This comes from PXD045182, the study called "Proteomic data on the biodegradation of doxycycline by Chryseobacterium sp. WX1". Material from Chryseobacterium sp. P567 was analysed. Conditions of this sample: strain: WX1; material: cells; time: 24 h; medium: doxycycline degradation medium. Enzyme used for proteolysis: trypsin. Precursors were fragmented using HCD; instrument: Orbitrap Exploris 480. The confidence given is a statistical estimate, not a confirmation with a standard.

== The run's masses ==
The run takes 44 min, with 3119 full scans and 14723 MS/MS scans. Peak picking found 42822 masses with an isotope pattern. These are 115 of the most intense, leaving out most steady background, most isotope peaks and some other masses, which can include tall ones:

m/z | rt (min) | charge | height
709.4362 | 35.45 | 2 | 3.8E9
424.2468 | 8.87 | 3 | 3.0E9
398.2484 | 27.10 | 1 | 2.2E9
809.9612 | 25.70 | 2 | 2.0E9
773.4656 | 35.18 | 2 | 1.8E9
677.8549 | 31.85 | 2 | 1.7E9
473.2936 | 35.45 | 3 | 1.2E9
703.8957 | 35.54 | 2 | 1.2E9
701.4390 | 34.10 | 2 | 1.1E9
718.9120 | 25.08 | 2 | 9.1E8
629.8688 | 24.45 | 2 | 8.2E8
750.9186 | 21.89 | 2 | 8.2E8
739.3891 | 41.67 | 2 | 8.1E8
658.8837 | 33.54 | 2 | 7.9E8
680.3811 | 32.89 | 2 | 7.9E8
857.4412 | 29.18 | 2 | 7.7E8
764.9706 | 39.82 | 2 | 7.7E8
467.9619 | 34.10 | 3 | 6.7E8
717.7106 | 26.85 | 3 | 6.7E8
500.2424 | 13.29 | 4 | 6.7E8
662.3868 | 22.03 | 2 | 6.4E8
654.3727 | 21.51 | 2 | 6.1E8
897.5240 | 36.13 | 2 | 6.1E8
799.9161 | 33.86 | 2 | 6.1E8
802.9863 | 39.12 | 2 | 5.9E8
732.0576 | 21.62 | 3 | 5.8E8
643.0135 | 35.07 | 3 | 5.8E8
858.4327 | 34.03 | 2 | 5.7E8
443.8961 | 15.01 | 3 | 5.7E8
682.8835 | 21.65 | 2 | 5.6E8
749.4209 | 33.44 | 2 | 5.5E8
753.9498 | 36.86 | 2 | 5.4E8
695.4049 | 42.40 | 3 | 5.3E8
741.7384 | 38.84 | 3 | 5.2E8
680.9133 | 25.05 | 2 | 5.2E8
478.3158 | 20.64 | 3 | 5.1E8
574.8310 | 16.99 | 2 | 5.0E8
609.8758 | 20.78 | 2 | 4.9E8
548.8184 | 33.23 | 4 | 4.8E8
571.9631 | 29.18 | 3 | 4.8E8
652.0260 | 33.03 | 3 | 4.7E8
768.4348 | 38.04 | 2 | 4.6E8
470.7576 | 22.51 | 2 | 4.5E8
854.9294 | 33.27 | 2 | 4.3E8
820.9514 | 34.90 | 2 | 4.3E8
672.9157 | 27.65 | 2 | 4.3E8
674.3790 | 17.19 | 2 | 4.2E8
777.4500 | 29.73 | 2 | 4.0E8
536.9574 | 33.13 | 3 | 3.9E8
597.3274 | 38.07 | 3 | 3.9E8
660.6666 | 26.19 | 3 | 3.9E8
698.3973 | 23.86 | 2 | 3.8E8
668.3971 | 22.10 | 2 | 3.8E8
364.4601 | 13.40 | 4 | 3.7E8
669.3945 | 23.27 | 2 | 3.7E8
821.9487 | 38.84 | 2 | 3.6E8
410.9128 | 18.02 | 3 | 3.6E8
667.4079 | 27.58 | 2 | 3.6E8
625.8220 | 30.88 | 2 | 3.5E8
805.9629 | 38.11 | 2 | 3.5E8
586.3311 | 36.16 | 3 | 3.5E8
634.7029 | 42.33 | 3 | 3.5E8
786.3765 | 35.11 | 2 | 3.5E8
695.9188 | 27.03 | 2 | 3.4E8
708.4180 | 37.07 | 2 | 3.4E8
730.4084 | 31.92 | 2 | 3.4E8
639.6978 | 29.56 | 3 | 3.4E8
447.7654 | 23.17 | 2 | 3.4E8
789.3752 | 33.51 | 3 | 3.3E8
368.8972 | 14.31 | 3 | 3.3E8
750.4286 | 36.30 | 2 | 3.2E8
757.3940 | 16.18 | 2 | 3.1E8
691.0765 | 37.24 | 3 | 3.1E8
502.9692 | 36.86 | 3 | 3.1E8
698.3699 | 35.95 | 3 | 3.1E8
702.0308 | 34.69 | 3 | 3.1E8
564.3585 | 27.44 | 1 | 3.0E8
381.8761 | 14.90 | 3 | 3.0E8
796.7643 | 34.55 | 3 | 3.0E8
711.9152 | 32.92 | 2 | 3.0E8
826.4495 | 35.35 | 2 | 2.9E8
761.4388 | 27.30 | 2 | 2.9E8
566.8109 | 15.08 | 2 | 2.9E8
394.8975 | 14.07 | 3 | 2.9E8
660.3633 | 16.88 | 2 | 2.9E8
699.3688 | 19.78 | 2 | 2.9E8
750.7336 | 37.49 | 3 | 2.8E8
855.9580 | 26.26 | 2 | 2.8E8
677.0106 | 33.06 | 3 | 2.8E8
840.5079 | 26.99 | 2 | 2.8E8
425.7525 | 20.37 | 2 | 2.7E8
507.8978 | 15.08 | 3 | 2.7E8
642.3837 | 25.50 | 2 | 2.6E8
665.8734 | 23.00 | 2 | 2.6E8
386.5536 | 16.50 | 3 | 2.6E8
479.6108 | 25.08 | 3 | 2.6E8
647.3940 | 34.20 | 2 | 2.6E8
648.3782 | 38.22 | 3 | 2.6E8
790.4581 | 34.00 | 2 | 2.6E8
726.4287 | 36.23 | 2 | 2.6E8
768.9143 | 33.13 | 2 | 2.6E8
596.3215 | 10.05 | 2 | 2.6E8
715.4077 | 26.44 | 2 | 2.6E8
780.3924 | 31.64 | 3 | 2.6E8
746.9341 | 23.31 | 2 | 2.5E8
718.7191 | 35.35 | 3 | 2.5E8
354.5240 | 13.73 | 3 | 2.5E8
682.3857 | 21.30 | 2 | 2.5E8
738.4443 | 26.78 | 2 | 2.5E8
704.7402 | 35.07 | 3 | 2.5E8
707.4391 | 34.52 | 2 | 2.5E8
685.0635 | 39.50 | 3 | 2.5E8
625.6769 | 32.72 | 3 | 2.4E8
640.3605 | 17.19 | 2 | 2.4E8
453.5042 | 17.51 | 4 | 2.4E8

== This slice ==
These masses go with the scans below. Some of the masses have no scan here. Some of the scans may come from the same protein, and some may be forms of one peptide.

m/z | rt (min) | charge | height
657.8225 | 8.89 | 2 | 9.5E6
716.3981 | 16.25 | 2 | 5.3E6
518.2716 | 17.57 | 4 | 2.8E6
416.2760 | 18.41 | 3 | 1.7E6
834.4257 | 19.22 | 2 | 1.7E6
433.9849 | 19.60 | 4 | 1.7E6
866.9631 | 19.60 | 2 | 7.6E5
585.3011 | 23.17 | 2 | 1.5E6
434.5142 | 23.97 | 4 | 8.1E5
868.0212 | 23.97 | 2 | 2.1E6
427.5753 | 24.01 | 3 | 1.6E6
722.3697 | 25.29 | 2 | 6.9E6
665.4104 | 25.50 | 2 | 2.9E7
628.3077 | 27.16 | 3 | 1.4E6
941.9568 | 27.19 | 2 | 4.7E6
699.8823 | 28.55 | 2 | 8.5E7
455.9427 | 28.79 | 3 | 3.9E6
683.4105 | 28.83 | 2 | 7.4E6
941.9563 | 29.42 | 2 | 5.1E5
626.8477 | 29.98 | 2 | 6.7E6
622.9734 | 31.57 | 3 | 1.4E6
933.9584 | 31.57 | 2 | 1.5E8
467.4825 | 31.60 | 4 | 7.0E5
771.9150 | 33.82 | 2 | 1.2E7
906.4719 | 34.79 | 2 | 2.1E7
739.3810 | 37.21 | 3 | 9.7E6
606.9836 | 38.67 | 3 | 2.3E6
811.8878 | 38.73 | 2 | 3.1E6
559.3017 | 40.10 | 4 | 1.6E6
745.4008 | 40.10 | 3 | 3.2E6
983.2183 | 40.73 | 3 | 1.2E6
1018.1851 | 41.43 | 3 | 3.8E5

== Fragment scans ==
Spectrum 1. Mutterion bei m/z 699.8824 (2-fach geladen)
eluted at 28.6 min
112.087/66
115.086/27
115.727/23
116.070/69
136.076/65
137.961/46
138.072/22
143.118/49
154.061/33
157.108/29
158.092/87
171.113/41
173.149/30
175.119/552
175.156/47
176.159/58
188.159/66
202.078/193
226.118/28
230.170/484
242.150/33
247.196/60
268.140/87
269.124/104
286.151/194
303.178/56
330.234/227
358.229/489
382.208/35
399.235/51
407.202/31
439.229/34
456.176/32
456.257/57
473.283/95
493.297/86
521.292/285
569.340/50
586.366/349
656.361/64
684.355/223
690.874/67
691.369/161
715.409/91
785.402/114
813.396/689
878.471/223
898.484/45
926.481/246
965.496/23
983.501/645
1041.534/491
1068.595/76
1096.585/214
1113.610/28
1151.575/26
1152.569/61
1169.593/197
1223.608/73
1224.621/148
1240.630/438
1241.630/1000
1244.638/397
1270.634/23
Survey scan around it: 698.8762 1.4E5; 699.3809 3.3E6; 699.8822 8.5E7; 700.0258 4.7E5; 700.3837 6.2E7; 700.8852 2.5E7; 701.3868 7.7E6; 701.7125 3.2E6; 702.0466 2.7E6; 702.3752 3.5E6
Peptide matches:
- [+229.1629]-QYYELGLQR - very high, 99%
Protein: Thioredoxin family protein (EU348_06585, A0A411DKH4, Chryseobacterium indologenes)
Fragment annotation: 112.087 (Imm-R-NH3); 136.076 (Imm-Y); 143.118 (internal LG-CO); 157.108 (y_1-H2O); 158.092 (y_1-NH3); 171.113 (internal LG); 175.119 (y_1); 230.170 (intact tag); 242.150 (internal LQ); 286.151 (y_2-NH3); 303.178 (y_2); 330.234 (a_1); 358.229 (b_1); 399.235 (y_3-NH3); 456.176 (internal YYE); 456.257 (y_4-NH3); 473.283 (y_4); 493.297 (a_2); 521.292 (b_2); 569.340 (y_5-NH3); 586.366 (y_5); 656.361 (a_3); 684.355 (b_3); 690.874 (parent-H2O++); 691.369 (parent-NH3++); 715.409 (y_6); 785.402 (a_4); 813.396 (b_4); 878.471 (y_7); 898.484 (a_5); 926.481 (b_5); 965.496 (b_6-H2O); 983.501 (b_6); 1041.534 (y_8); 1068.595 (a_7); 1096.585 (b_7)

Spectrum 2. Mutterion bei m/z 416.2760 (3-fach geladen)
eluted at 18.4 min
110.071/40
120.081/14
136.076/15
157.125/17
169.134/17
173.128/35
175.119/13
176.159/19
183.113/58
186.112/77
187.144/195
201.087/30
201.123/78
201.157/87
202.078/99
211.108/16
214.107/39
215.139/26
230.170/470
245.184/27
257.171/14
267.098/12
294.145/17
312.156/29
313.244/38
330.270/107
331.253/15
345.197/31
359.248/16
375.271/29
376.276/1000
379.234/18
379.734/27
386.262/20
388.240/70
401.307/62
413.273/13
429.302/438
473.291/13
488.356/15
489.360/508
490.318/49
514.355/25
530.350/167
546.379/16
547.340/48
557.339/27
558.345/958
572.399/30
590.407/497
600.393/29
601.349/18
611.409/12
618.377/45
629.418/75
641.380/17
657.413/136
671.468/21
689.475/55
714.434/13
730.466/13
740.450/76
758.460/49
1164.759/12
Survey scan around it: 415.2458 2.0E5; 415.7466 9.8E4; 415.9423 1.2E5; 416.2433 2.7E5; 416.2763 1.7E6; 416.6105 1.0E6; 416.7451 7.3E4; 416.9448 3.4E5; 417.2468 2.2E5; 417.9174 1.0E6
Peptide matches:
- K[+229.1629]AEVTLK[+229.1629] - moderate, 75%
- other - very low, 25%
Protein: TROVE domain-containing protein (EU348_14645, A0A411DPQ4, Chryseobacterium indologenes), if the peptide is right
Fragment annotation: 173.128 (internal VT-CO); 183.113 (internal VT-H2O); 187.144 (internal TL-CO); 201.087 (internal AE); 201.123 (internal VT); 215.139 (internal TL); 230.170 (intact tag); 245.184 (y_2++); 330.270 (a_1); 359.248 (y_1-NH3); 376.276 (y_1); 379.734 (b_5++); 401.307 (a_2); 429.302 (b_2); 489.360 (y_2); 530.350 (a_3); 558.345 (b_3); 572.399 (y_3-H2O); 590.407 (y_3); 629.418 (a_4); 657.413 (b_4); 671.468 (y_4-H2O); 689.475 (y_4); 730.466 (a_5); 740.450 (b_5-H2O); 758.460 (b_5)

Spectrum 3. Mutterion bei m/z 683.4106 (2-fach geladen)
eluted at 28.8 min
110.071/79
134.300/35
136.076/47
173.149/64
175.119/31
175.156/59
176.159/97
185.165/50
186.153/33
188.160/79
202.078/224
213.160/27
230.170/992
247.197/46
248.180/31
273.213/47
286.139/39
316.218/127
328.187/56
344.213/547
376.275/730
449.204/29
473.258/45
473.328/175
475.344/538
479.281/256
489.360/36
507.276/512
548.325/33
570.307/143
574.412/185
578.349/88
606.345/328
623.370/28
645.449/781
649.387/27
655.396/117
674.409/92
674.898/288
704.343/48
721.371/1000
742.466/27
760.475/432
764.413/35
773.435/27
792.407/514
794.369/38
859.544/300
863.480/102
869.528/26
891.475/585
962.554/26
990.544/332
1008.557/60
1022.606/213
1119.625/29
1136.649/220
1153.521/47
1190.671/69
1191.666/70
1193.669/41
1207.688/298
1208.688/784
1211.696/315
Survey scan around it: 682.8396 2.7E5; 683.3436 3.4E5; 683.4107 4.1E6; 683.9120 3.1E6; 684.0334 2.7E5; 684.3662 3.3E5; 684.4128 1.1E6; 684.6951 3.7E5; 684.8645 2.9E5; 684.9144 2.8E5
Peptide matches:
- [+229.1629]-NYVDAVVK[+229.1629] - very high, 99%
Protein: starch synthase (EU348_14985, A0A411DPX3, Chryseobacterium indologenes)
Fragment annotation: 136.076 (Imm-Y); 230.170 (intact tag); 286.139 (internal VDA); 316.218 (a_1); 344.213 (b_1); 376.275 (y_1); 449.204 (internal YVDA); 475.344 (y_2); 479.281 (a_2); 507.276 (b_2); 574.412 (y_3); 578.349 (a_3); 606.345 (b_3); 645.449 (y_4); 674.409 (parent-H2O++); 674.898 (parent-NH3++); 704.343 (b_4-NH3); 721.371 (b_4); 742.466 (y_5-H2O); 760.475 (y_5); 764.413 (a_5); 792.407 (b_5); 859.544 (y_6); 863.480 (a_6); 891.475 (b_6); 962.554 (a_7); 990.544 (b_7); 1022.606 (y_7)

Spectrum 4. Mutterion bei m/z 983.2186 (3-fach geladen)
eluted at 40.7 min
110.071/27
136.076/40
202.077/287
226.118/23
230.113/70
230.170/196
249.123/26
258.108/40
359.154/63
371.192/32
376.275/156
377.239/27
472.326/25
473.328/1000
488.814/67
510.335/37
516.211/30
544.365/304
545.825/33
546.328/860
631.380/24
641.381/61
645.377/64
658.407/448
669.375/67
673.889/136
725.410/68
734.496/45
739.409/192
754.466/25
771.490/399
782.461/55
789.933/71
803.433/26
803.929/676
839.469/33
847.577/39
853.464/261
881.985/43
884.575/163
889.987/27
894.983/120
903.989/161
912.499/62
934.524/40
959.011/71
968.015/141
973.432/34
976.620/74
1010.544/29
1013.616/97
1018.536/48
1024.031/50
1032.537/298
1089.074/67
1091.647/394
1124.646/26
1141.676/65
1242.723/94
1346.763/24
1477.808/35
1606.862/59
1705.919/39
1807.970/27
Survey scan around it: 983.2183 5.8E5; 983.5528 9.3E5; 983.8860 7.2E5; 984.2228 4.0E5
Peptide matches: not identified

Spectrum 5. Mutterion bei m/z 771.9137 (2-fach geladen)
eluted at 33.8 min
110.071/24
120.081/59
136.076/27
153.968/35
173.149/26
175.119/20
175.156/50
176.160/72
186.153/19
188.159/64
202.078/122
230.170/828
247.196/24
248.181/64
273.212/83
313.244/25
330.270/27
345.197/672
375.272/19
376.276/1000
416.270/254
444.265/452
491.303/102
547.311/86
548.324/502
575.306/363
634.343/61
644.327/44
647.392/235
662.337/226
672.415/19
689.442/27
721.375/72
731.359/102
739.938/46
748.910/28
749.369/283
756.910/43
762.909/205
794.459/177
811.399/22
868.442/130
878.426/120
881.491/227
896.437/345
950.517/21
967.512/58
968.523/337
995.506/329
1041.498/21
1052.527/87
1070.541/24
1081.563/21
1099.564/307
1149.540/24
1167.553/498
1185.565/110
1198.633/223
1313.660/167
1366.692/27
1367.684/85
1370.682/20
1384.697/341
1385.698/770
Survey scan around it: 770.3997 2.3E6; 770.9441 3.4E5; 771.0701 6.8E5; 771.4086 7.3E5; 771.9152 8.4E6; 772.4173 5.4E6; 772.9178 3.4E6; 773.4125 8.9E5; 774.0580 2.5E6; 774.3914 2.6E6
Peptide matches:
- [+229.1629]-DVMSSFVGDK[+229.1629] - very high, 99%
Protein: DUF502 domain-containing protein (AOB46_10150, A0A0N0ZYE9, Chryseobacterium indologenes)
Fragment annotation: 120.081 (Imm-F); 230.170 (intact tag); 345.197 (b_1); 376.276 (y_1); 416.270 (a_2); 444.265 (b_2); 491.303 (y_2); 547.311 (a_3); 548.324 (y_3); 575.306 (b_3); 634.343 (a_4); 644.327 (b_4-H2O); 647.392 (y_4); 662.337 (b_4); 721.375 (a_5); 731.359 (b_5-H2O); 749.369 (b_5); 762.909 (parent-H2O++); 794.459 (y_5); 868.442 (a_6); 878.426 (b_6-H2O); 881.491 (y_6); 896.437 (b_6); 950.517 (y_7-H2O); 967.512 (a_7); 968.523 (y_7); 995.506 (b_7); 1052.527 (b_8); 1081.563 (y_8-H2O); 1099.564 (y_8); 1149.540 (b_9-H2O); 1167.553 (b_9); 1198.633 (y_9)

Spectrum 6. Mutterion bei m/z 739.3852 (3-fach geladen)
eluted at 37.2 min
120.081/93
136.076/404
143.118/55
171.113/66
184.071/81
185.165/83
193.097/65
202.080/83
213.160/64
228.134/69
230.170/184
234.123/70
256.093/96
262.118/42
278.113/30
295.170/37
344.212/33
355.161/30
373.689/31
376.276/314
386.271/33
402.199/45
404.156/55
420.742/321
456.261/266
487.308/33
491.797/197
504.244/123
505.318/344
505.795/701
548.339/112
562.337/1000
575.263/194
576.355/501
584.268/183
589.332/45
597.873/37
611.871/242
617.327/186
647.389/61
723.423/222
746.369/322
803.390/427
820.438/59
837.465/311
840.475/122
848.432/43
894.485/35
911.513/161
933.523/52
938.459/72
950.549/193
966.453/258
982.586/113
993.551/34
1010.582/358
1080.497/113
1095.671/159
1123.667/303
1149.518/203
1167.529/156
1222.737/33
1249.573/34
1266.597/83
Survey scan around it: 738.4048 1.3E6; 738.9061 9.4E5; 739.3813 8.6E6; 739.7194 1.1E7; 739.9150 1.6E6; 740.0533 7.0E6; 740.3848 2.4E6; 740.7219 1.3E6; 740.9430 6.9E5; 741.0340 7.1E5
Peptide matches:
- [+229.1629]-NC[+57.0215]IEGYNSVINFAEK[+229.1629] - very high, 99%
Protein: L-2-hydroxyglutarate oxidase (EU348_05095, A0A411DJQ6, Chryseobacterium indologenes)
Fragment annotation: 120.081 (Imm-F); 136.076 (Imm-Y); 185.165 (internal VI-CO); 213.160 (internal VI); 228.134 (internal IN); 230.170 (intact tag); 234.123 (internal NF-CO); 262.118 (internal NF); 278.113 (internal YN); 344.212 (b_1); 376.276 (y_1); 487.308 (y_2-H2O); 504.244 (b_2); 505.318 (y_2); 576.355 (y_3); 589.332 (a_3); 617.327 (b_3); 723.423 (y_4); 746.369 (b_4); 803.390 (b_5); 820.438 (y_5-NH3); 837.465 (y_5); 933.523 (y_6-NH3); 938.459 (a_6); 950.549 (y_6); 966.453 (b_6); 1080.497 (b_7); 1149.518 (b_8-H2O); 1167.529 (b_8); 1249.573 (b_9-NH3); 1266.597 (b_9)

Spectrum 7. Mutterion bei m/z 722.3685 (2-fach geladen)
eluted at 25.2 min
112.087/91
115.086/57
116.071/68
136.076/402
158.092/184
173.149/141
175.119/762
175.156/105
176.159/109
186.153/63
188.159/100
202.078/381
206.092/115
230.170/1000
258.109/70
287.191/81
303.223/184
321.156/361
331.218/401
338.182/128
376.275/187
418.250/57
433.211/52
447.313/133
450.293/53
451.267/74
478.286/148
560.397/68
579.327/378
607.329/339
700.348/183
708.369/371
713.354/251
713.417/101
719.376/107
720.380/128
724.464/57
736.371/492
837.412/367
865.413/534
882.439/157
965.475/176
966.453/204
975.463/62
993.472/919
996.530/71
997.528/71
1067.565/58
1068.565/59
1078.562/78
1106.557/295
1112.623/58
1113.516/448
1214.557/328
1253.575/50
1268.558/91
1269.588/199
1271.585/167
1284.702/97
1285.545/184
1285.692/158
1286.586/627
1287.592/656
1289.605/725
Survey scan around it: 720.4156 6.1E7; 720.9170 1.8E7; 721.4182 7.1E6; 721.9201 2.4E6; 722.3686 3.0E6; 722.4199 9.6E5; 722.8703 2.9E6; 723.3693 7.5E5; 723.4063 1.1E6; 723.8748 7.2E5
Peptide matches:
- [+229.1629]-TFEEEQIYR - very high, 99%
Protein: Glucose-6-phosphate 1-dehydrogenase (zwf, A0A411DHJ7, Chryseobacterium indologenes)
Fragment annotation: 112.087 (Imm-R-NH3); 136.076 (Imm-Y); 158.092 (y_1-NH3); 175.119 (y_1); 230.170 (intact tag); 258.109 (internal EQ); 303.223 (a_1); 321.156 (y_2-NH3); 331.218 (b_1); 338.182 (y_2); 450.293 (a_2); 451.267 (y_3); 478.286 (b_2); 579.327 (y_4); 607.329 (b_3); 708.369 (y_5); 736.371 (b_4); 837.412 (y_6); 865.413 (b_5); 965.475 (a_6); 966.453 (y_7); 975.463 (b_6-H2O); 993.472 (b_6); 1078.562 (a_7); 1106.557 (b_7); 1113.516 (y_8)

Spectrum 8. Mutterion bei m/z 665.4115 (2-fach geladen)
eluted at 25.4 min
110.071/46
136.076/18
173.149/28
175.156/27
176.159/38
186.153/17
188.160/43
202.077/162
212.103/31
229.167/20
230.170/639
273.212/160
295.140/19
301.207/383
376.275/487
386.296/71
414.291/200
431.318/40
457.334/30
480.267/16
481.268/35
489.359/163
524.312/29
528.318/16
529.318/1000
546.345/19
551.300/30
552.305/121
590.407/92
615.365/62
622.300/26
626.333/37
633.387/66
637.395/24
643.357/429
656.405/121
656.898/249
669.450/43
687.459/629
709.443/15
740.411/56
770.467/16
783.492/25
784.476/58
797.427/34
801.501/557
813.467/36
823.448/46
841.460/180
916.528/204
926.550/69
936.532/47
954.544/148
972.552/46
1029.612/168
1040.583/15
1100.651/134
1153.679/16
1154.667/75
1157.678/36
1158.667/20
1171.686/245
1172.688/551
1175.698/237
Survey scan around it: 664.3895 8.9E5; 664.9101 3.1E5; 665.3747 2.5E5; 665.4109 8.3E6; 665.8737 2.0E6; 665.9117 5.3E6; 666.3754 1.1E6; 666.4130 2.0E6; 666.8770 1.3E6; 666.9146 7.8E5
Peptide matches:
- [+229.1629]-ALDNPTIK[+229.1629] - very high, 99%
Protein: starch synthase (EU348_14985, A0A411DPX3, Chryseobacterium indologenes)
Fragment annotation: 212.103 (internal NP); 230.170 (intact tag); 273.212 (a_1); 301.207 (b_1); 376.275 (y_1); 386.296 (a_2); 414.291 (b_2); 489.359 (y_2); 529.318 (b_3); 590.407 (y_3); 615.365 (a_4); 626.333 (b_4-NH3); 643.357 (b_4); 656.405 (parent-H2O++); 656.898 (parent-NH3++); 669.450 (y_4-H2O); 687.459 (y_4); 740.411 (b_5); 783.492 (y_5-H2O); 784.476 (y_5-NH3); 801.501 (y_5); 813.467 (a_6); 823.448 (b_6-H2O); 841.460 (b_6); 916.528 (y_6); 926.550 (a_7); 936.532 (b_7-H2O); 954.544 (b_7); 1029.612 (y_7)

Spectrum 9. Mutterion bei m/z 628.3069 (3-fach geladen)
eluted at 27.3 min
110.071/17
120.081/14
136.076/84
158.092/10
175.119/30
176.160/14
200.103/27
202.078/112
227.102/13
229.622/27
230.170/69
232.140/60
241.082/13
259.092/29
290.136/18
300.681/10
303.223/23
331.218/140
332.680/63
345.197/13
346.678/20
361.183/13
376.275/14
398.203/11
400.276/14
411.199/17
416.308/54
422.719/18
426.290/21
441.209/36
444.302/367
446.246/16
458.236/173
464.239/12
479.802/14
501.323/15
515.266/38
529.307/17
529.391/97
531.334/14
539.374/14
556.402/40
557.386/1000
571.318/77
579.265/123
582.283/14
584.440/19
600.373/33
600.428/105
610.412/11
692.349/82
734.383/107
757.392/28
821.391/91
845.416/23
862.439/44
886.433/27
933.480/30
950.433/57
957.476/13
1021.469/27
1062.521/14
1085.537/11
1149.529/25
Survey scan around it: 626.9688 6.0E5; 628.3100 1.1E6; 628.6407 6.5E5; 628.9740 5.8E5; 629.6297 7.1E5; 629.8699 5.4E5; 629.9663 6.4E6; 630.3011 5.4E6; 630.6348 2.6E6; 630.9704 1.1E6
Peptide matches:
- [+229.1629]-SM[+15.9949]DIEEAQYLPEGR - very high, 99%
Protein: Agmatinase (speB, A0A411DJH5, Chryseobacterium indologenes)
Fragment annotation: 136.076 (Imm-Y); 158.092 (y_1-NH3); 175.119 (y_1); 229.622 (y_4++); 230.170 (intact tag); 232.140 (y_2); 361.183 (y_3); 422.719 (y_7-H2O++); 441.209 (y_4-NH3); 458.236 (y_4); 464.239 (b_2); 515.266 (b_3-CH4SO); 571.318 (y_5); 579.265 (b_3); 692.349 (b_4); 734.383 (y_6); 757.392 (b_5-CH4SO); 821.391 (b_5); 845.416 (y_7-NH3); 862.439 (y_7); 886.433 (b_6-CH4SO); 933.480 (y_8); 950.433 (b_6); 957.476 (b_7-CH4SO); 1021.469 (b_7); 1062.521 (y_9); 1085.537 (b_8-CH4SO); 1149.529 (b_8)

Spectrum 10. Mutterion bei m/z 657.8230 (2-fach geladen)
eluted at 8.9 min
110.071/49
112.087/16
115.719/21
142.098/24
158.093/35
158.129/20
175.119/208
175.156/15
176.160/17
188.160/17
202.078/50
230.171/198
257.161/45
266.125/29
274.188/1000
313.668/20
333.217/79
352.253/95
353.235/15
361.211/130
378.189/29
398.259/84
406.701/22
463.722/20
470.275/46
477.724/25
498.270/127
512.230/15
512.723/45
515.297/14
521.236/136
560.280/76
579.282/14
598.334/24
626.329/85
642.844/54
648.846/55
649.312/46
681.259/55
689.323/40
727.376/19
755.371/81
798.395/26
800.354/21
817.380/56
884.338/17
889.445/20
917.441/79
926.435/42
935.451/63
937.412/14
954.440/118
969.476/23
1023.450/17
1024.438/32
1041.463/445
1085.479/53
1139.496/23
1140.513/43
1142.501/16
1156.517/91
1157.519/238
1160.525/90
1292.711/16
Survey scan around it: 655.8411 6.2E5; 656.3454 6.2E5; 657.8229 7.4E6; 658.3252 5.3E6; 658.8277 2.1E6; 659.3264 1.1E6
Peptide matches:
- [+229.1629]-MHQEGNDVR - very high, 99%
Protein: starch synthase (EU348_14985, A0A411DPX3, Chryseobacterium indologenes)
Fragment annotation: 110.071 (Imm-H); 112.087 (Imm-R-NH3); 158.093 (y_1-NH3); 175.119 (y_1); 230.171 (intact tag); 257.161 (y_2-NH3); 266.125 (internal HQ); 274.188 (y_2); 333.217 (a_1); 361.211 (b_1); 378.189 (b_4++); 406.701 (b_5++); 463.722 (b_6++); 470.275 (a_2); 477.724 (y_8++); 498.270 (b_2); 512.230 (b_7-H2O++); 512.723 (b_7-NH3++); 521.236 (b_7++); 560.280 (y_5); 598.334 (a_3); 626.329 (b_3); 649.312 (parent-NH3++); 689.323 (y_6); 727.376 (a_4); 755.371 (b_4); 800.354 (y_7-NH3); 817.380 (y_7); 926.435 (b_6); 937.412 (y_8-NH3); 954.440 (y_8); 1023.450 (b_7-H2O); 1024.438 (b_7-NH3); 1041.463 (b_7)

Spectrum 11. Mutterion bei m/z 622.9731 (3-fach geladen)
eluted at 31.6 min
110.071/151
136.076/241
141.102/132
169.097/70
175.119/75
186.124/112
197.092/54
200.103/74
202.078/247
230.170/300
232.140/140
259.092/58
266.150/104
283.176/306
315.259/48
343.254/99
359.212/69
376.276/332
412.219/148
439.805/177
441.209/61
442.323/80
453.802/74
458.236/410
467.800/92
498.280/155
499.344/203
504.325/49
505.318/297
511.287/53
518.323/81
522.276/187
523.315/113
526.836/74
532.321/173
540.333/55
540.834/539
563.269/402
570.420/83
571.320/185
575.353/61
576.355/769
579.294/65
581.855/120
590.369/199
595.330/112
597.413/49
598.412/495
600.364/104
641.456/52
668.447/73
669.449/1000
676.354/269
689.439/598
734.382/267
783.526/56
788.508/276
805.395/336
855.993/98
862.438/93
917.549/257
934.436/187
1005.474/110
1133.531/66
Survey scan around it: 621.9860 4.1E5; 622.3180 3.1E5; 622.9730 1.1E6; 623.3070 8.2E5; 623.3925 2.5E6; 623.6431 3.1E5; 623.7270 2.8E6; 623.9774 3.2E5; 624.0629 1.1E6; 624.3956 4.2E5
Against scan 9, the neutral mass is about 16.00 Da lighter. The peaks in common include scan 9's y_1, y_2, y_4, y_5, y_6 and y_7. Moved by the same mass: that scan's b_3 to 563.269, b_4 to 676.354, b_5 to 805.395, b_6 to 934.436, b_7 to 1005.474.
Peptide matches:
- [+229.1629]-SMDIEEAQYLPEGR - very high, 99%
Protein: Agmatinase (speB, A0A411DJH5, Chryseobacterium indologenes)
Fragment annotation: 136.076 (Imm-Y); 175.119 (y_1); 230.170 (intact tag); 232.140 (y_2); 441.209 (y_4-NH3); 458.236 (y_4); 563.269 (b_3); 571.320 (y_5); 676.354 (b_4); 734.382 (y_6); 805.395 (b_5); 862.438 (y_7); 934.436 (b_6); 1005.474 (b_7); 1133.531 (b_8)

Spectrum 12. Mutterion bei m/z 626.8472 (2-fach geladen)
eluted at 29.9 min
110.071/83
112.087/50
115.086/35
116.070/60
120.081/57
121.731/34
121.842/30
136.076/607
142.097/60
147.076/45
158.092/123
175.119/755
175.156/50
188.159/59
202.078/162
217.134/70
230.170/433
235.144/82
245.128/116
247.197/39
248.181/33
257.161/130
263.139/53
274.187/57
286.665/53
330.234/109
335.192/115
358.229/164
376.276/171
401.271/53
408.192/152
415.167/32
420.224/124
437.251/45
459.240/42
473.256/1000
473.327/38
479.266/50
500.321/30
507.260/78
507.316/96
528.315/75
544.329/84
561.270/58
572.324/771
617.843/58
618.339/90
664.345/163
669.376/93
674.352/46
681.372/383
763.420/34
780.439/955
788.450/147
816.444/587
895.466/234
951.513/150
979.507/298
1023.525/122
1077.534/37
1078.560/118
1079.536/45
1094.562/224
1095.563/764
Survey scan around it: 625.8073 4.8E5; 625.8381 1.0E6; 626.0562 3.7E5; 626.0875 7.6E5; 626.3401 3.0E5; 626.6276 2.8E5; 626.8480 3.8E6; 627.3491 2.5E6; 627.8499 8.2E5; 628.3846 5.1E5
Peptide matches:
- [+229.1629]-QDVPFYVR - very high, 99%
Protein: Glucose-6-phosphate 1-dehydrogenase (zwf, A0A411DHJ7, Chryseobacterium indologenes)
Fragment annotation: 112.087 (Imm-R-NH3); 120.081 (Imm-F); 136.076 (Imm-Y); 158.092 (y_1-NH3); 175.119 (y_1); 217.134 (internal PF-CO); 230.170 (intact tag); 235.144 (internal YV-CO); 245.128 (internal PF); 257.161 (y_2-NH3); 263.139 (internal YV); 274.187 (y_2); 330.234 (a_1); 358.229 (b_1); 408.192 (internal PFY); 420.224 (y_3-NH3); 437.251 (y_3); 473.256 (b_2); 507.260 (internal VPFY); 544.329 (a_3); 572.324 (b_3); 617.843 (parent-H2O++); 618.339 (parent-NH3++); 664.345 (y_5-NH3); 669.376 (b_4); 681.372 (y_5); 763.420 (y_6-NH3); 780.439 (y_6); 788.450 (a_5); 816.444 (b_5); 895.466 (y_7); 951.513 (a_6); 979.507 (b_6)

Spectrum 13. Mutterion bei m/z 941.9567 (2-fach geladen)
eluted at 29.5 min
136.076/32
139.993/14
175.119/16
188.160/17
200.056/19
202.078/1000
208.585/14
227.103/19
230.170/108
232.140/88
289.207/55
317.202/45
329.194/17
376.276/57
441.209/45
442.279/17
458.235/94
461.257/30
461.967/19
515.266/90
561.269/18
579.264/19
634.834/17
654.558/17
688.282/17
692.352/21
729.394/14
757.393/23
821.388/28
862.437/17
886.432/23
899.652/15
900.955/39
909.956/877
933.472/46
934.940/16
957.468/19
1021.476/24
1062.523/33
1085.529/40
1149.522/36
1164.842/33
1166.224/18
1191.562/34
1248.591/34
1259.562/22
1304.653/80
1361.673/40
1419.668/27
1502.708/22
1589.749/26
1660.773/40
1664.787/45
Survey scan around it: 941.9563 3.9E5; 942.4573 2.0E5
Same neutral mass as scan 9, at another charge, but 2 min later. Recurring here: scan 9's b_7, b_8, y_1, y_2, y_4, y_7, y_8 and y_9.
Peptide matches:
- [+229.1629]-SM[+15.9949]DIEEAQYLPEGR - very high, 99%
Protein: Agmatinase (speB, A0A411DJH5, Chryseobacterium indologenes)
Fragment annotation: 136.076 (Imm-Y); 175.119 (y_1); 230.170 (intact tag); 232.140 (y_2); 289.207 (a_1); 317.202 (b_1); 441.209 (y_4-NH3); 458.235 (y_4); 515.266 (b_3-CH4SO); 579.264 (b_3); 692.352 (b_4); 757.393 (b_5-CH4SO); 821.388 (b_5); 862.437 (y_7); 886.432 (b_6-CH4SO); 909.956 (parent-CH4SO++); 933.472 (y_8); 957.468 (b_7-CH4SO); 1021.476 (b_7); 1062.523 (y_9); 1085.529 (b_8-CH4SO); 1149.522 (b_8); 1191.562 (y_10); 1248.591 (b_9-CH4SO); 1304.653 (y_11); 1361.673 (b_10-CH4SO); 1419.668 (y_12); 1502.708 (y_13-CH4SO)

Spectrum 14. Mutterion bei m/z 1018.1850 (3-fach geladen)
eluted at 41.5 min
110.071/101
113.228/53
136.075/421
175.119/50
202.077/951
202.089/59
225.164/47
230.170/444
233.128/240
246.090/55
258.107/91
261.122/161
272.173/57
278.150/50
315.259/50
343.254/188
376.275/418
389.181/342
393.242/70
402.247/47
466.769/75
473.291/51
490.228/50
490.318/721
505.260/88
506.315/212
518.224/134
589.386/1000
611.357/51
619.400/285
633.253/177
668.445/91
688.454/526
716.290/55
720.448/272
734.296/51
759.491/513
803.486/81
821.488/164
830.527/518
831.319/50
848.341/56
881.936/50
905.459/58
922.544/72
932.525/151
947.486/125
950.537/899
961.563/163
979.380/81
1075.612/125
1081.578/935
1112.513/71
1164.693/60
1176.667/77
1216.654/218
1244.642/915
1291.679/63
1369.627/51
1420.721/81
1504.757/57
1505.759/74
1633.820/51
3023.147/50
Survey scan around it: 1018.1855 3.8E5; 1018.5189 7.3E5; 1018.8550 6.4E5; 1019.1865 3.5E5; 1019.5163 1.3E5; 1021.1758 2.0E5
Peptide matches:
- [+229.1629]-LYITTEMYPYQEDTNMAAVVNK[+229.1629] - very high, 99%
Protein: starch synthase (EU348_14985, A0A411DPX3, Chryseobacterium indologenes)
Fragment annotation: 136.075 (Imm-Y); 230.170 (intact tag); 233.128 (internal YP-CO); 246.090 (internal NM); 258.107 (internal QE); 261.122 (internal YP); 315.259 (a_1); 343.254 (b_1); 376.275 (y_1); 389.181 (internal PYQ); 473.291 (y_2-NH3); 490.318 (y_2); 506.315 (b_2); 518.224 (internal PYQE); 589.386 (y_3); 619.400 (b_3); 633.253 (internal PYQED); 688.454 (y_4); 720.448 (b_4); 734.296 (internal PYQEDT); 759.491 (y_5); 803.486 (b_5-H2O); 821.488 (b_5); 830.527 (y_6); 922.544 (a_6); 932.525 (b_6-H2O); 950.537 (b_6); 961.563 (y_7); 1075.612 (y_8); 1081.578 (b_7); 1176.667 (y_9); 1216.654 (a_8); 1244.642 (b_8); 1291.679 (y_10); 1420.721 (y_11); 1504.757 (b_10); 1505.759 (b_10 iso1)

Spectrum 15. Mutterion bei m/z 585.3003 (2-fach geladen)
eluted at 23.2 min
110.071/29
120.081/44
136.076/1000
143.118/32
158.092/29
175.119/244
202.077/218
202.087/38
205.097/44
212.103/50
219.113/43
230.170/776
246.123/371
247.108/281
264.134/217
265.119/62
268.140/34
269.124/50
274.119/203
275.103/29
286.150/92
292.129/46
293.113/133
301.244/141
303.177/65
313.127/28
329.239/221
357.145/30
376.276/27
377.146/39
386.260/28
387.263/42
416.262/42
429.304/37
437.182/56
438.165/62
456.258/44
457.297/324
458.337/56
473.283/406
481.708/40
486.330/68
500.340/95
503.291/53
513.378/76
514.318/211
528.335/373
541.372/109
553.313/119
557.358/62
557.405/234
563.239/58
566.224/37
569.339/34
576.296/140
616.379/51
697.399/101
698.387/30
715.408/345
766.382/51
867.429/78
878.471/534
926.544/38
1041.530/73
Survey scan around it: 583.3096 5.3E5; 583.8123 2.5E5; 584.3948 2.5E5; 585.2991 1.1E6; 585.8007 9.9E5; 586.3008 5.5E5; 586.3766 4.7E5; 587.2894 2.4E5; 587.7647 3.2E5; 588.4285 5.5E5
Compared with scan 1, the neutral mass is about 229.16 Da lighter. Shared peaks include that scan's y_1, y_2, y_4, y_6, y_7 and y_8. Moved by the same mass: that scan's b_2 to 292.129, b_7 to 867.429.
Peptide matches:
- QYYELGLQR - very high, 99%
Protein: Thioredoxin family protein (EU348_06585, A0A411DKH4, Chryseobacterium indologenes)
Fragment annotation: 136.076 (Imm-Y); 158.092 (y_1-NH3); 175.119 (y_1); 264.134 (a_2); 265.119 (internal YE-CO); 274.119 (b_2-H2O); 275.103 (b_2-NH3); 286.150 (y_2-NH3); 292.129 (b_2); 293.113 (internal YE); 303.177 (y_2); 416.262 (y_3); 437.182 (b_3-H2O); 438.165 (b_3-NH3); 456.258 (y_4-NH3); 473.283 (y_4); 566.224 (b_4-H2O); 569.339 (y_5-NH3); 576.296 (parent-H2O++); 697.399 (y_6-H2O); 698.387 (y_6-NH3); 715.408 (y_6); 867.429 (b_7); 878.471 (y_7); 1041.530 (y_8)

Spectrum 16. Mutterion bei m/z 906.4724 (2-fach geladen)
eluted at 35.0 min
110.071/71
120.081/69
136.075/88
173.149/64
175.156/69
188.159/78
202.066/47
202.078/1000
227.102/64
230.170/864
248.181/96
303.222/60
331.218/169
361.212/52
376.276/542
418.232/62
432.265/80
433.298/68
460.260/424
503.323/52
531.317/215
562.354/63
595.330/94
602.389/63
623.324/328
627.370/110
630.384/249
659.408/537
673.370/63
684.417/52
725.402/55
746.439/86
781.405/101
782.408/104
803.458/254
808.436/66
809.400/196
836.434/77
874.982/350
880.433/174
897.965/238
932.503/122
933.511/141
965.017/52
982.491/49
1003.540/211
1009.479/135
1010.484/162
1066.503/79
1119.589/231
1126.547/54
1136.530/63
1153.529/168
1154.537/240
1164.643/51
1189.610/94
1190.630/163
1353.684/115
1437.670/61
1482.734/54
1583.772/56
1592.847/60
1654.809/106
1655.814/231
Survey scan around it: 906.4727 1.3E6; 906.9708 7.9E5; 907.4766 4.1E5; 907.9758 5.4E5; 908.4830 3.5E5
Peptide matches:
- [+229.1629]-TEYWAEGSPWK[+229.1629] - very high, 99%
Protein: DoxX family protein (EU348_16055, A0A411DQI3, Chryseobacterium indologenes)
Fragment annotation: 136.075 (Imm-Y); 230.170 (intact tag); 303.222 (a_1); 331.218 (b_1); 376.276 (y_1); 432.265 (a_2); 460.260 (b_2); 562.354 (y_2); 595.330 (a_3); 623.324 (b_3); 659.408 (y_3); 746.439 (y_4); 781.405 (a_4); 803.458 (y_5); 809.400 (b_4); 880.433 (b_5); 897.965 (parent-NH3++); 932.503 (y_6); 933.511 (y_6 iso1); 1003.540 (y_7); 1009.479 (b_6); 1010.484 (b_6 iso1); 1066.503 (b_7); 1153.529 (b_8); 1154.537 (b_8 iso1); 1189.610 (y_8)

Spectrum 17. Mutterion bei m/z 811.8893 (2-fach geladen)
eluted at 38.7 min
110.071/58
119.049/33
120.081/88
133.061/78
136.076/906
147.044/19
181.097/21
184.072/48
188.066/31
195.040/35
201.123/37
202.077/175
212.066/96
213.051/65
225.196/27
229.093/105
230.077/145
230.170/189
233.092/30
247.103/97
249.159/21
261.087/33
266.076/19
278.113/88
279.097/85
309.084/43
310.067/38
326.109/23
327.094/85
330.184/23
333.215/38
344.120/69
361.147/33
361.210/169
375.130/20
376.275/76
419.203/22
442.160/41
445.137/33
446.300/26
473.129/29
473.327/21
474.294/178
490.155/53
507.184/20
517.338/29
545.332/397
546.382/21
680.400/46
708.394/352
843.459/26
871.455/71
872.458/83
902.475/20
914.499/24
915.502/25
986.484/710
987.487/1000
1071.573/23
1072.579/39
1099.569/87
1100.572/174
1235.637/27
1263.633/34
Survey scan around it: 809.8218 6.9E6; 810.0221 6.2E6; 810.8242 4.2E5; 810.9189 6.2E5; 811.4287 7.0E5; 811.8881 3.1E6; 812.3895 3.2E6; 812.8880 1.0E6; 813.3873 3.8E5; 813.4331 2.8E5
Peptide matches:
- [+229.1629]-MLAYYDIYNNN - very high, 99%
Protein: Agmatinase (speB, A0A411DJH5, Chryseobacterium indologenes)
Fragment annotation: 133.061 (y_1); 136.076 (Imm-Y); 229.093 (y_2-H2O); 230.077 (y_2-NH3); 230.170 (intact tag); 247.103 (y_2); 278.113 (internal YN); 279.097 (internal YD); 333.215 (a_1); 344.120 (y_3-NH3); 361.147 (y_3); 361.210 (b_1); 442.160 (internal YYD); 446.300 (a_2); 474.294 (b_2); 507.184 (y_4-NH3); 517.338 (a_3); 545.332 (b_3); 680.400 (a_4); 708.394 (b_4); 843.459 (a_5); 871.455 (b_5); 986.484 (b_6); 1071.573 (a_7); 1099.569 (b_7)

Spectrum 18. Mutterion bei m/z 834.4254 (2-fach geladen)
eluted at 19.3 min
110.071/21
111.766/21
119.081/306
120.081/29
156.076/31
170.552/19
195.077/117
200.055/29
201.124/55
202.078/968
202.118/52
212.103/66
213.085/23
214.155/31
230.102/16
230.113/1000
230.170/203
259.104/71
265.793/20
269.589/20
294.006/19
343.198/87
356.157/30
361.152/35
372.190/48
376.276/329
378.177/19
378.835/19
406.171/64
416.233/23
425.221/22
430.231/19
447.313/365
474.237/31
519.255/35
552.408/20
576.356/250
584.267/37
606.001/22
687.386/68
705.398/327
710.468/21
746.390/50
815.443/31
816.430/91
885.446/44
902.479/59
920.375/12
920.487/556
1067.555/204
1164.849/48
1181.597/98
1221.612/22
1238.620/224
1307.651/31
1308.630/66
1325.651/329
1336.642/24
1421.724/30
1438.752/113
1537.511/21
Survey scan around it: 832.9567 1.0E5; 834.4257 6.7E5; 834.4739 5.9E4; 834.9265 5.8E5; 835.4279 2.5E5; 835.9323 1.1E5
Peptide matches:
- TQISGNFSQEEAK[+229.1629] - very high, 99%
Protein: Multifunctional fusion protein (secD, A0A411DM27, Chryseobacterium indologenes)
Fragment annotation: 120.081 (Imm-F); 201.124 (internal IS); 202.118 (a_2); 212.103 (b_2-H2O); 213.085 (b_2-NH3); 230.113 (b_2); 230.170 (intact tag); 259.104 (internal SGN); 343.198 (b_3); 372.190 (internal ISGN); 376.276 (y_1); 406.171 (internal SGNF); 430.231 (b_4); 447.313 (y_2); 576.356 (y_3); 584.267 (b_6-NH3); 687.386 (y_4-H2O); 705.398 (y_4); 815.443 (y_5-H2O); 816.430 (y_5-NH3); 902.479 (y_6-H2O); 920.487 (y_6); 1067.555 (y_7); 1181.597 (y_8); 1238.620 (y_9); 1307.651 (y_10-H2O); 1308.630 (y_10-NH3); 1325.651 (y_10)

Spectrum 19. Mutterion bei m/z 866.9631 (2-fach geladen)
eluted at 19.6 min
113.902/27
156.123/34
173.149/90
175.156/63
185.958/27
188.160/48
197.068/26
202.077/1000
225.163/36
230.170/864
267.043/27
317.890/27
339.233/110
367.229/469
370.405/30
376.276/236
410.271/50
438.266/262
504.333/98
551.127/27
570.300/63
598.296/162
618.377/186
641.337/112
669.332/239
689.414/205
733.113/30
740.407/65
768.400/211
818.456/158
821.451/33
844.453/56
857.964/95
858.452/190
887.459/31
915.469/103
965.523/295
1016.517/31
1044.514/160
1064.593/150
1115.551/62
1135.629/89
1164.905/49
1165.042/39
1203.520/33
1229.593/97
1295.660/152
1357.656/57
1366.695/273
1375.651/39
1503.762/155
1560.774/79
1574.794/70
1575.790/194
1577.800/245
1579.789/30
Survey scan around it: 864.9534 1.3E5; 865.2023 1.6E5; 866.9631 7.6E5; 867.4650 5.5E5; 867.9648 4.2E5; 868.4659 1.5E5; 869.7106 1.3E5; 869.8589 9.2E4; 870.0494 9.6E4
Peptide matches:
- [+229.1629]-HAC[+57.0215]AVFEANQK[+229.1629] - very high, 99%
Protein: Agmatinase (speB, A0A411DJH5, Chryseobacterium indologenes)
Fragment annotation: 230.170 (intact tag); 339.233 (a_1); 367.229 (b_1); 376.276 (y_1); 410.271 (a_2); 438.266 (b_2); 504.333 (y_2); 570.300 (a_3); 598.296 (b_3); 618.377 (y_3); 641.337 (a_4); 669.332 (b_4); 689.414 (y_4); 740.407 (a_5); 768.400 (b_5); 818.456 (y_5); 857.964 (parent-H2O++); 858.452 (parent-NH3++); 915.469 (b_6); 965.523 (y_6); 1016.517 (a_7); 1044.514 (b_7); 1064.593 (y_7); 1115.551 (b_8); 1135.629 (y_8); 1229.593 (b_9); 1295.660 (y_9); 1357.656 (b_10); 1366.695 (y_10)

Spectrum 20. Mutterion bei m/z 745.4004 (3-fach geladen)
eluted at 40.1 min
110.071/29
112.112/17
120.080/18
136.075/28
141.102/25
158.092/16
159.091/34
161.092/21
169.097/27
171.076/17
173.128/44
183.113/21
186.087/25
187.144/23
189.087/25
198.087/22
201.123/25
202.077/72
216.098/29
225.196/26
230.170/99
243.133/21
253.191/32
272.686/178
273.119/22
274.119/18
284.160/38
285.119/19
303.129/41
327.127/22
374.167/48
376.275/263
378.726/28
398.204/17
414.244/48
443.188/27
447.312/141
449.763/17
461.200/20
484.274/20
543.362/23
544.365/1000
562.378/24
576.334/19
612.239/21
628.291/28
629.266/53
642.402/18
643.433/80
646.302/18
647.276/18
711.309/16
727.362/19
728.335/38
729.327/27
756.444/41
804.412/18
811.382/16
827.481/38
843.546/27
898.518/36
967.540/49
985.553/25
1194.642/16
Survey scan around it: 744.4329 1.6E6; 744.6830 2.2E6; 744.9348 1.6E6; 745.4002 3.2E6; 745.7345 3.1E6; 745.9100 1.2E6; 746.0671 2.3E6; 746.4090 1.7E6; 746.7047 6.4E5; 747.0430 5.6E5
Peptide matches:
- TSNASWVSTLENTVTVPAK[+229.1629] - very high, 99%
Protein: DUF916 domain-containing protein (EU348_00705, A0A411DTW3, Chryseobacterium indologenes)
Fragment annotation: 141.102 (internal PA-CO); 158.092 (internal NA-CO); 159.091 (Imm-W); 161.092 (a_2); 169.097 (internal PA); 171.076 (b_2-H2O); 173.128 (internal TV-CO); 183.113 (internal TV-H2O); 186.087 (internal NA); 189.087 (b_2); 198.087 (internal NT-H2O); 201.123 (internal TV); 216.098 (internal NT); 230.170 (intact tag); 243.133 (internal LE); 272.686 (y_3++); 273.119 (internal SNA); 274.119 (internal SW); 285.119 (b_3-H2O); 303.129 (b_3); 374.167 (b_4); 376.275 (y_1); 443.188 (b_5-H2O); 447.312 (y_2); 461.200 (b_5); 544.365 (y_3); 629.266 (b_6-H2O); 643.433 (y_4); 647.276 (b_6); 728.335 (b_7-H2O); 729.327 (b_7-NH3); 843.546 (y_6)

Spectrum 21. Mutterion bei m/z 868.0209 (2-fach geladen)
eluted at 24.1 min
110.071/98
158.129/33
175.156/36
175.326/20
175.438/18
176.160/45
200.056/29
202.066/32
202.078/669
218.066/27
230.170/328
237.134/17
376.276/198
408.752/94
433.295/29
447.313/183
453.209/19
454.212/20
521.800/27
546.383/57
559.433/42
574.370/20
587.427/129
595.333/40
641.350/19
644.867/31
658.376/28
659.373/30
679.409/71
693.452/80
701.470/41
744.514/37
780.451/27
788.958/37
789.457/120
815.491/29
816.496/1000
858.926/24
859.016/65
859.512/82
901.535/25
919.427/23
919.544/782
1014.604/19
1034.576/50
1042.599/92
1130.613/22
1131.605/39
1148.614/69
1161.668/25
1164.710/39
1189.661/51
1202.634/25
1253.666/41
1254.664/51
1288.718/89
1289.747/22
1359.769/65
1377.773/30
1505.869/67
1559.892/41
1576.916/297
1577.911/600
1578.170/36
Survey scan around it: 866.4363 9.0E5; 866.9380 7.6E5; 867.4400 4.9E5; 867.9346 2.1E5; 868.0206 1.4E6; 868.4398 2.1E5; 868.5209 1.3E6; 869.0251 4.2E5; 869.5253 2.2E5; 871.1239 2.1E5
Peptide matches:
- [+229.1629]-K[+229.1629]NDPEFVAK[+229.1629] - very high, 99%
Protein: TROVE domain-containing protein (EU348_14645, A0A411DPQ4, Chryseobacterium indologenes)
Fragment annotation: 230.170 (intact tag); 376.276 (y_1); 447.313 (y_2); 521.800 (b_5++); 546.383 (y_3); 559.433 (a_1); 587.427 (b_1); 595.333 (b_6++); 644.867 (b_7++); 693.452 (y_4); 701.470 (b_2); 816.496 (b_3); 859.016 (parent-H2O++); 859.512 (parent-NH3++); 901.535 (y_6-H2O); 919.544 (y_6); 1014.604 (a_5); 1034.576 (y_7); 1042.599 (b_5); 1130.613 (y_8-H2O); 1148.614 (y_8); 1161.668 (a_6); 1189.661 (b_6); 1288.718 (b_7); 1359.769 (b_8)

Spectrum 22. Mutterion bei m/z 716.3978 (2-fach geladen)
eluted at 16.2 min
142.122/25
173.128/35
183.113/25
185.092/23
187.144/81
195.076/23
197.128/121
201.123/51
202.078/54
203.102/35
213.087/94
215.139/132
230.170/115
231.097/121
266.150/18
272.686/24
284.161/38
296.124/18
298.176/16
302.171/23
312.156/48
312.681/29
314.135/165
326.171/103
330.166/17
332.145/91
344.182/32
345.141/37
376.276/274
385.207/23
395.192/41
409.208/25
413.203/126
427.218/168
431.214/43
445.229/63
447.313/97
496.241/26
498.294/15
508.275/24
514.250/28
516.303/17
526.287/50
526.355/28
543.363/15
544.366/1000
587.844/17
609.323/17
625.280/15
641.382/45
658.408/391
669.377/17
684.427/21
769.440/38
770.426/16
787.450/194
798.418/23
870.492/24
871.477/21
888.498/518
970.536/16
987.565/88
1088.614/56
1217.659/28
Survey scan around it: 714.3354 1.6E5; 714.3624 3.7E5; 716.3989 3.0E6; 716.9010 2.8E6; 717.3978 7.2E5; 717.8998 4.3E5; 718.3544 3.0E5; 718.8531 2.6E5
Peptide matches:
- ITETVTENPAK[+229.1629] - very high, 99%
Protein: Thioredoxin family protein (EU348_01840, A0A411DHY6, Chryseobacterium indologenes)
Fragment annotation: 173.128 (internal TV-CO); 183.113 (internal TV-H2O); 187.144 (a_2); 197.128 (b_2-H2O); 201.123 (internal TV); 203.102 (internal TE-CO); 213.087 (internal TE-H2O); 215.139 (b_2); 230.170 (intact tag); 231.097 (internal TE); 284.161 (internal TVT-H2O); 302.171 (internal TVT); 312.156 (internal ETV-H2O); 314.135 (internal TET-H2O); 326.171 (b_3-H2O); 330.166 (internal ETV); 332.145 (internal TET); 344.182 (b_3); 345.141 (internal TEN); 376.276 (y_1); 427.218 (b_4-H2O); 431.214 (internal TETV); 445.229 (b_4); 447.313 (y_2); 526.287 (b_5-H2O); 526.355 (y_3-H2O); 544.366 (y_3); 641.382 (y_4-NH3); 658.408 (y_4); 769.440 (y_5-H2O); 770.426 (y_5-NH3); 787.450 (y_5); 870.492 (y_6-H2O); 871.477 (y_6-NH3); 888.498 (y_6); 970.536 (y_7-NH3); 987.565 (y_7); 1088.614 (y_8); 1217.659 (y_9)

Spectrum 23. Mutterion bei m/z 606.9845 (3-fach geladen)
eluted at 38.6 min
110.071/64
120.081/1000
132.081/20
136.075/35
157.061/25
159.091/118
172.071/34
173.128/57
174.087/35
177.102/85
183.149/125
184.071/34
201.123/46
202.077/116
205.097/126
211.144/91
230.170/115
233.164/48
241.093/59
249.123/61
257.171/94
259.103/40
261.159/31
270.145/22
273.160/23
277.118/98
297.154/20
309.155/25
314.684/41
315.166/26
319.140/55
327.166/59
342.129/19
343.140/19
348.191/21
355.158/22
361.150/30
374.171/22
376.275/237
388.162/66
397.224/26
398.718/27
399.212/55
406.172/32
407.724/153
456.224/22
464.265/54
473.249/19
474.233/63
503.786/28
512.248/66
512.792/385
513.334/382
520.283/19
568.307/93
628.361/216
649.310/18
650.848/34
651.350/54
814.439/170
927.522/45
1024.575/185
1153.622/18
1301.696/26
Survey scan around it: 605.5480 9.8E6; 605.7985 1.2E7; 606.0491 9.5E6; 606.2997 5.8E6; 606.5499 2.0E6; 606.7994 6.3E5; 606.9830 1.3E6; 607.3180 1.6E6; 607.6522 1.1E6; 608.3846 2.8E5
Peptide matches:
- FGNSIFEPLWDHK[+229.1629] - very high, 99%
Protein: Glucose-6-phosphate 1-dehydrogenase (zwf, A0A411DHJ7, Chryseobacterium indologenes)
Fragment annotation: 110.071 (Imm-H); 120.081 (Imm-F); 159.091 (Imm-W); 172.071 (internal GN); 173.128 (internal SI-CO); 177.102 (a_2); 183.149 (internal PL-CO); 201.123 (internal SI); 205.097 (b_2); 211.144 (internal PL); 230.170 (intact tag); 233.164 (internal IF-CO); 241.093 (internal GNS-H2O); 249.123 (internal FE-CO); 257.171 (y_2++); 259.103 (internal GNS); 261.159 (internal IF); 277.118 (internal FE); 297.154 (internal NSI-H2O); 314.684 (y_3++); 315.166 (internal NSI); 319.140 (b_3); 348.191 (internal SIF); 374.171 (internal FEP); 376.275 (y_1); 388.162 (b_4-H2O); 397.224 (internal PLW); 398.718 (y_4-H2O++); 399.212 (y_4-NH3++); 406.172 (b_4); 407.724 (y_4++); 464.265 (y_5++); 503.786 (y_6-H2O++); 512.248 (internal PLWD); 512.792 (y_6++); 513.334 (y_2); 568.307 (y_7-H2O++); 628.361 (y_3); 649.310 (internal PLWDH); 650.848 (y_8++); 651.350 (y_8++ iso1); 814.439 (y_4); 927.522 (y_5); 1024.575 (y_6); 1153.622 (y_7)

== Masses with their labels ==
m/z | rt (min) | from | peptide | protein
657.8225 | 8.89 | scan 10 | [+229.1629]-MHQEGNDVR | starch synthase (A0A411DPX3)
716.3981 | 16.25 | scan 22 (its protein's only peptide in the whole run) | ITETVTENPAK[+229.1629] | Thioredoxin family protein (A0A411DHY6) (rests on one peptide)
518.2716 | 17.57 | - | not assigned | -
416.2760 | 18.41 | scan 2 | K[+229.1629]AEVTLK[+229.1629] (uncertain) | TROVE domain-containing protein (A0A411DPQ4), if the peptide is right
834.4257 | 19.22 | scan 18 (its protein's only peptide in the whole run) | TQISGNFSQEEAK[+229.1629] | secD (rests on one peptide)
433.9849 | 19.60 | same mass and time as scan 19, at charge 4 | [+229.1629]-HAC[+57.0215]AVFEANQK[+229.1629] | speB
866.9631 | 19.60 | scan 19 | [+229.1629]-HAC[+57.0215]AVFEANQK[+229.1629] | speB
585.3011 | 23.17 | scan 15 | QYYELGLQR | Thioredoxin family protein (A0A411DKH4)
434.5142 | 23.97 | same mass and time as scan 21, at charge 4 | [+229.1629]-K[+229.1629]NDPEFVAK[+229.1629] | TROVE domain-containing protein (A0A411DPQ4)
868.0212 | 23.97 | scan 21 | [+229.1629]-K[+229.1629]NDPEFVAK[+229.1629] | TROVE domain-containing protein (A0A411DPQ4)
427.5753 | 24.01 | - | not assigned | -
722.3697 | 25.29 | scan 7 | [+229.1629]-TFEEEQIYR | zwf
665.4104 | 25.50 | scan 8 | [+229.1629]-ALDNPTIK[+229.1629] | starch synthase (A0A411DPX3)
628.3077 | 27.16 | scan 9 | [+229.1629]-SM[+15.9949]DIEEAQYLPEGR | speB
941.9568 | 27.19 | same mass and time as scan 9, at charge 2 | [+229.1629]-SM[+15.9949]DIEEAQYLPEGR | speB
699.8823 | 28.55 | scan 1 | [+229.1629]-QYYELGLQR | Thioredoxin family protein (A0A411DKH4)
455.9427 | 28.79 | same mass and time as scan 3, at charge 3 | [+229.1629]-NYVDAVVK[+229.1629] | starch synthase (A0A411DPX3)
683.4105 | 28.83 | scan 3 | [+229.1629]-NYVDAVVK[+229.1629] | starch synthase (A0A411DPX3)
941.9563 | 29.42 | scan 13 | [+229.1629]-SM[+15.9949]DIEEAQYLPEGR | speB
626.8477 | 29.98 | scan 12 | [+229.1629]-QDVPFYVR | zwf
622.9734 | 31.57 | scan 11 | [+229.1629]-SMDIEEAQYLPEGR | speB
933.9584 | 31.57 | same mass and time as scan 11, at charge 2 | [+229.1629]-SMDIEEAQYLPEGR | speB
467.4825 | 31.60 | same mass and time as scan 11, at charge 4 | [+229.1629]-SMDIEEAQYLPEGR | speB
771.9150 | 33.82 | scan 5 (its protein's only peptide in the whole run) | [+229.1629]-DVMSSFVGDK[+229.1629] | DUF502 domain-containing protein (A0A0N0ZYE9) (rests on one peptide)
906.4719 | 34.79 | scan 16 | [+229.1629]-TEYWAEGSPWK[+229.1629] | DoxX family protein (A0A411DQI3)
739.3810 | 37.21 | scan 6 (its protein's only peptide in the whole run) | [+229.1629]-NC[+57.0215]IEGYNSVINFAEK[+229.1629] | L-2-hydroxyglutarate oxidase (A0A411DJQ6) (rests on one peptide)
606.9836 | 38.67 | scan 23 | FGNSIFEPLWDHK[+229.1629] | zwf
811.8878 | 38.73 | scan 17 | [+229.1629]-MLAYYDIYNNN | speB
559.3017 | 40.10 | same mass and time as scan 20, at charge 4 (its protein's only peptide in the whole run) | TSNASWVSTLENTVTVPAK[+229.1629] | DUF916 domain-containing protein (A0A411DTW3) (rests on one peptide)
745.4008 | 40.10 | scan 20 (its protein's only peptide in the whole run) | TSNASWVSTLENTVTVPAK[+229.1629] | DUF916 domain-containing protein (A0A411DTW3) (rests on one peptide)
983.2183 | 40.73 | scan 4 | not assigned | -
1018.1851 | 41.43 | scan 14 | [+229.1629]-LYITTEMYPYQEDTNMAAVVNK[+229.1629] | starch synthase (A0A411DPX3)

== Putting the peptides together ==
- Scans 3, 8, 10 and 14: 4 peptides of starch synthase (EU348_14985, A0A411DPX3, Chryseobacterium indologenes). These scans cover residues 7-28, 33-41, 201-208 and 216-223 of its 256 residues.
- Scans 7, 12 and 23: 3 peptides of Glucose-6-phosphate 1-dehydrogenase (zwf, A0A411DHJ7, Chryseobacterium indologenes). These scans cover residues 174-182, 200-212 and 337-344 of its 493 residues.
- Scans 9, 11, 13, 17 and 19: 3 peptides of Agmatinase (speB, A0A411DJH5, Chryseobacterium indologenes). These scans cover residues 146-156, 166-179 and 275-285 of its 285 residues.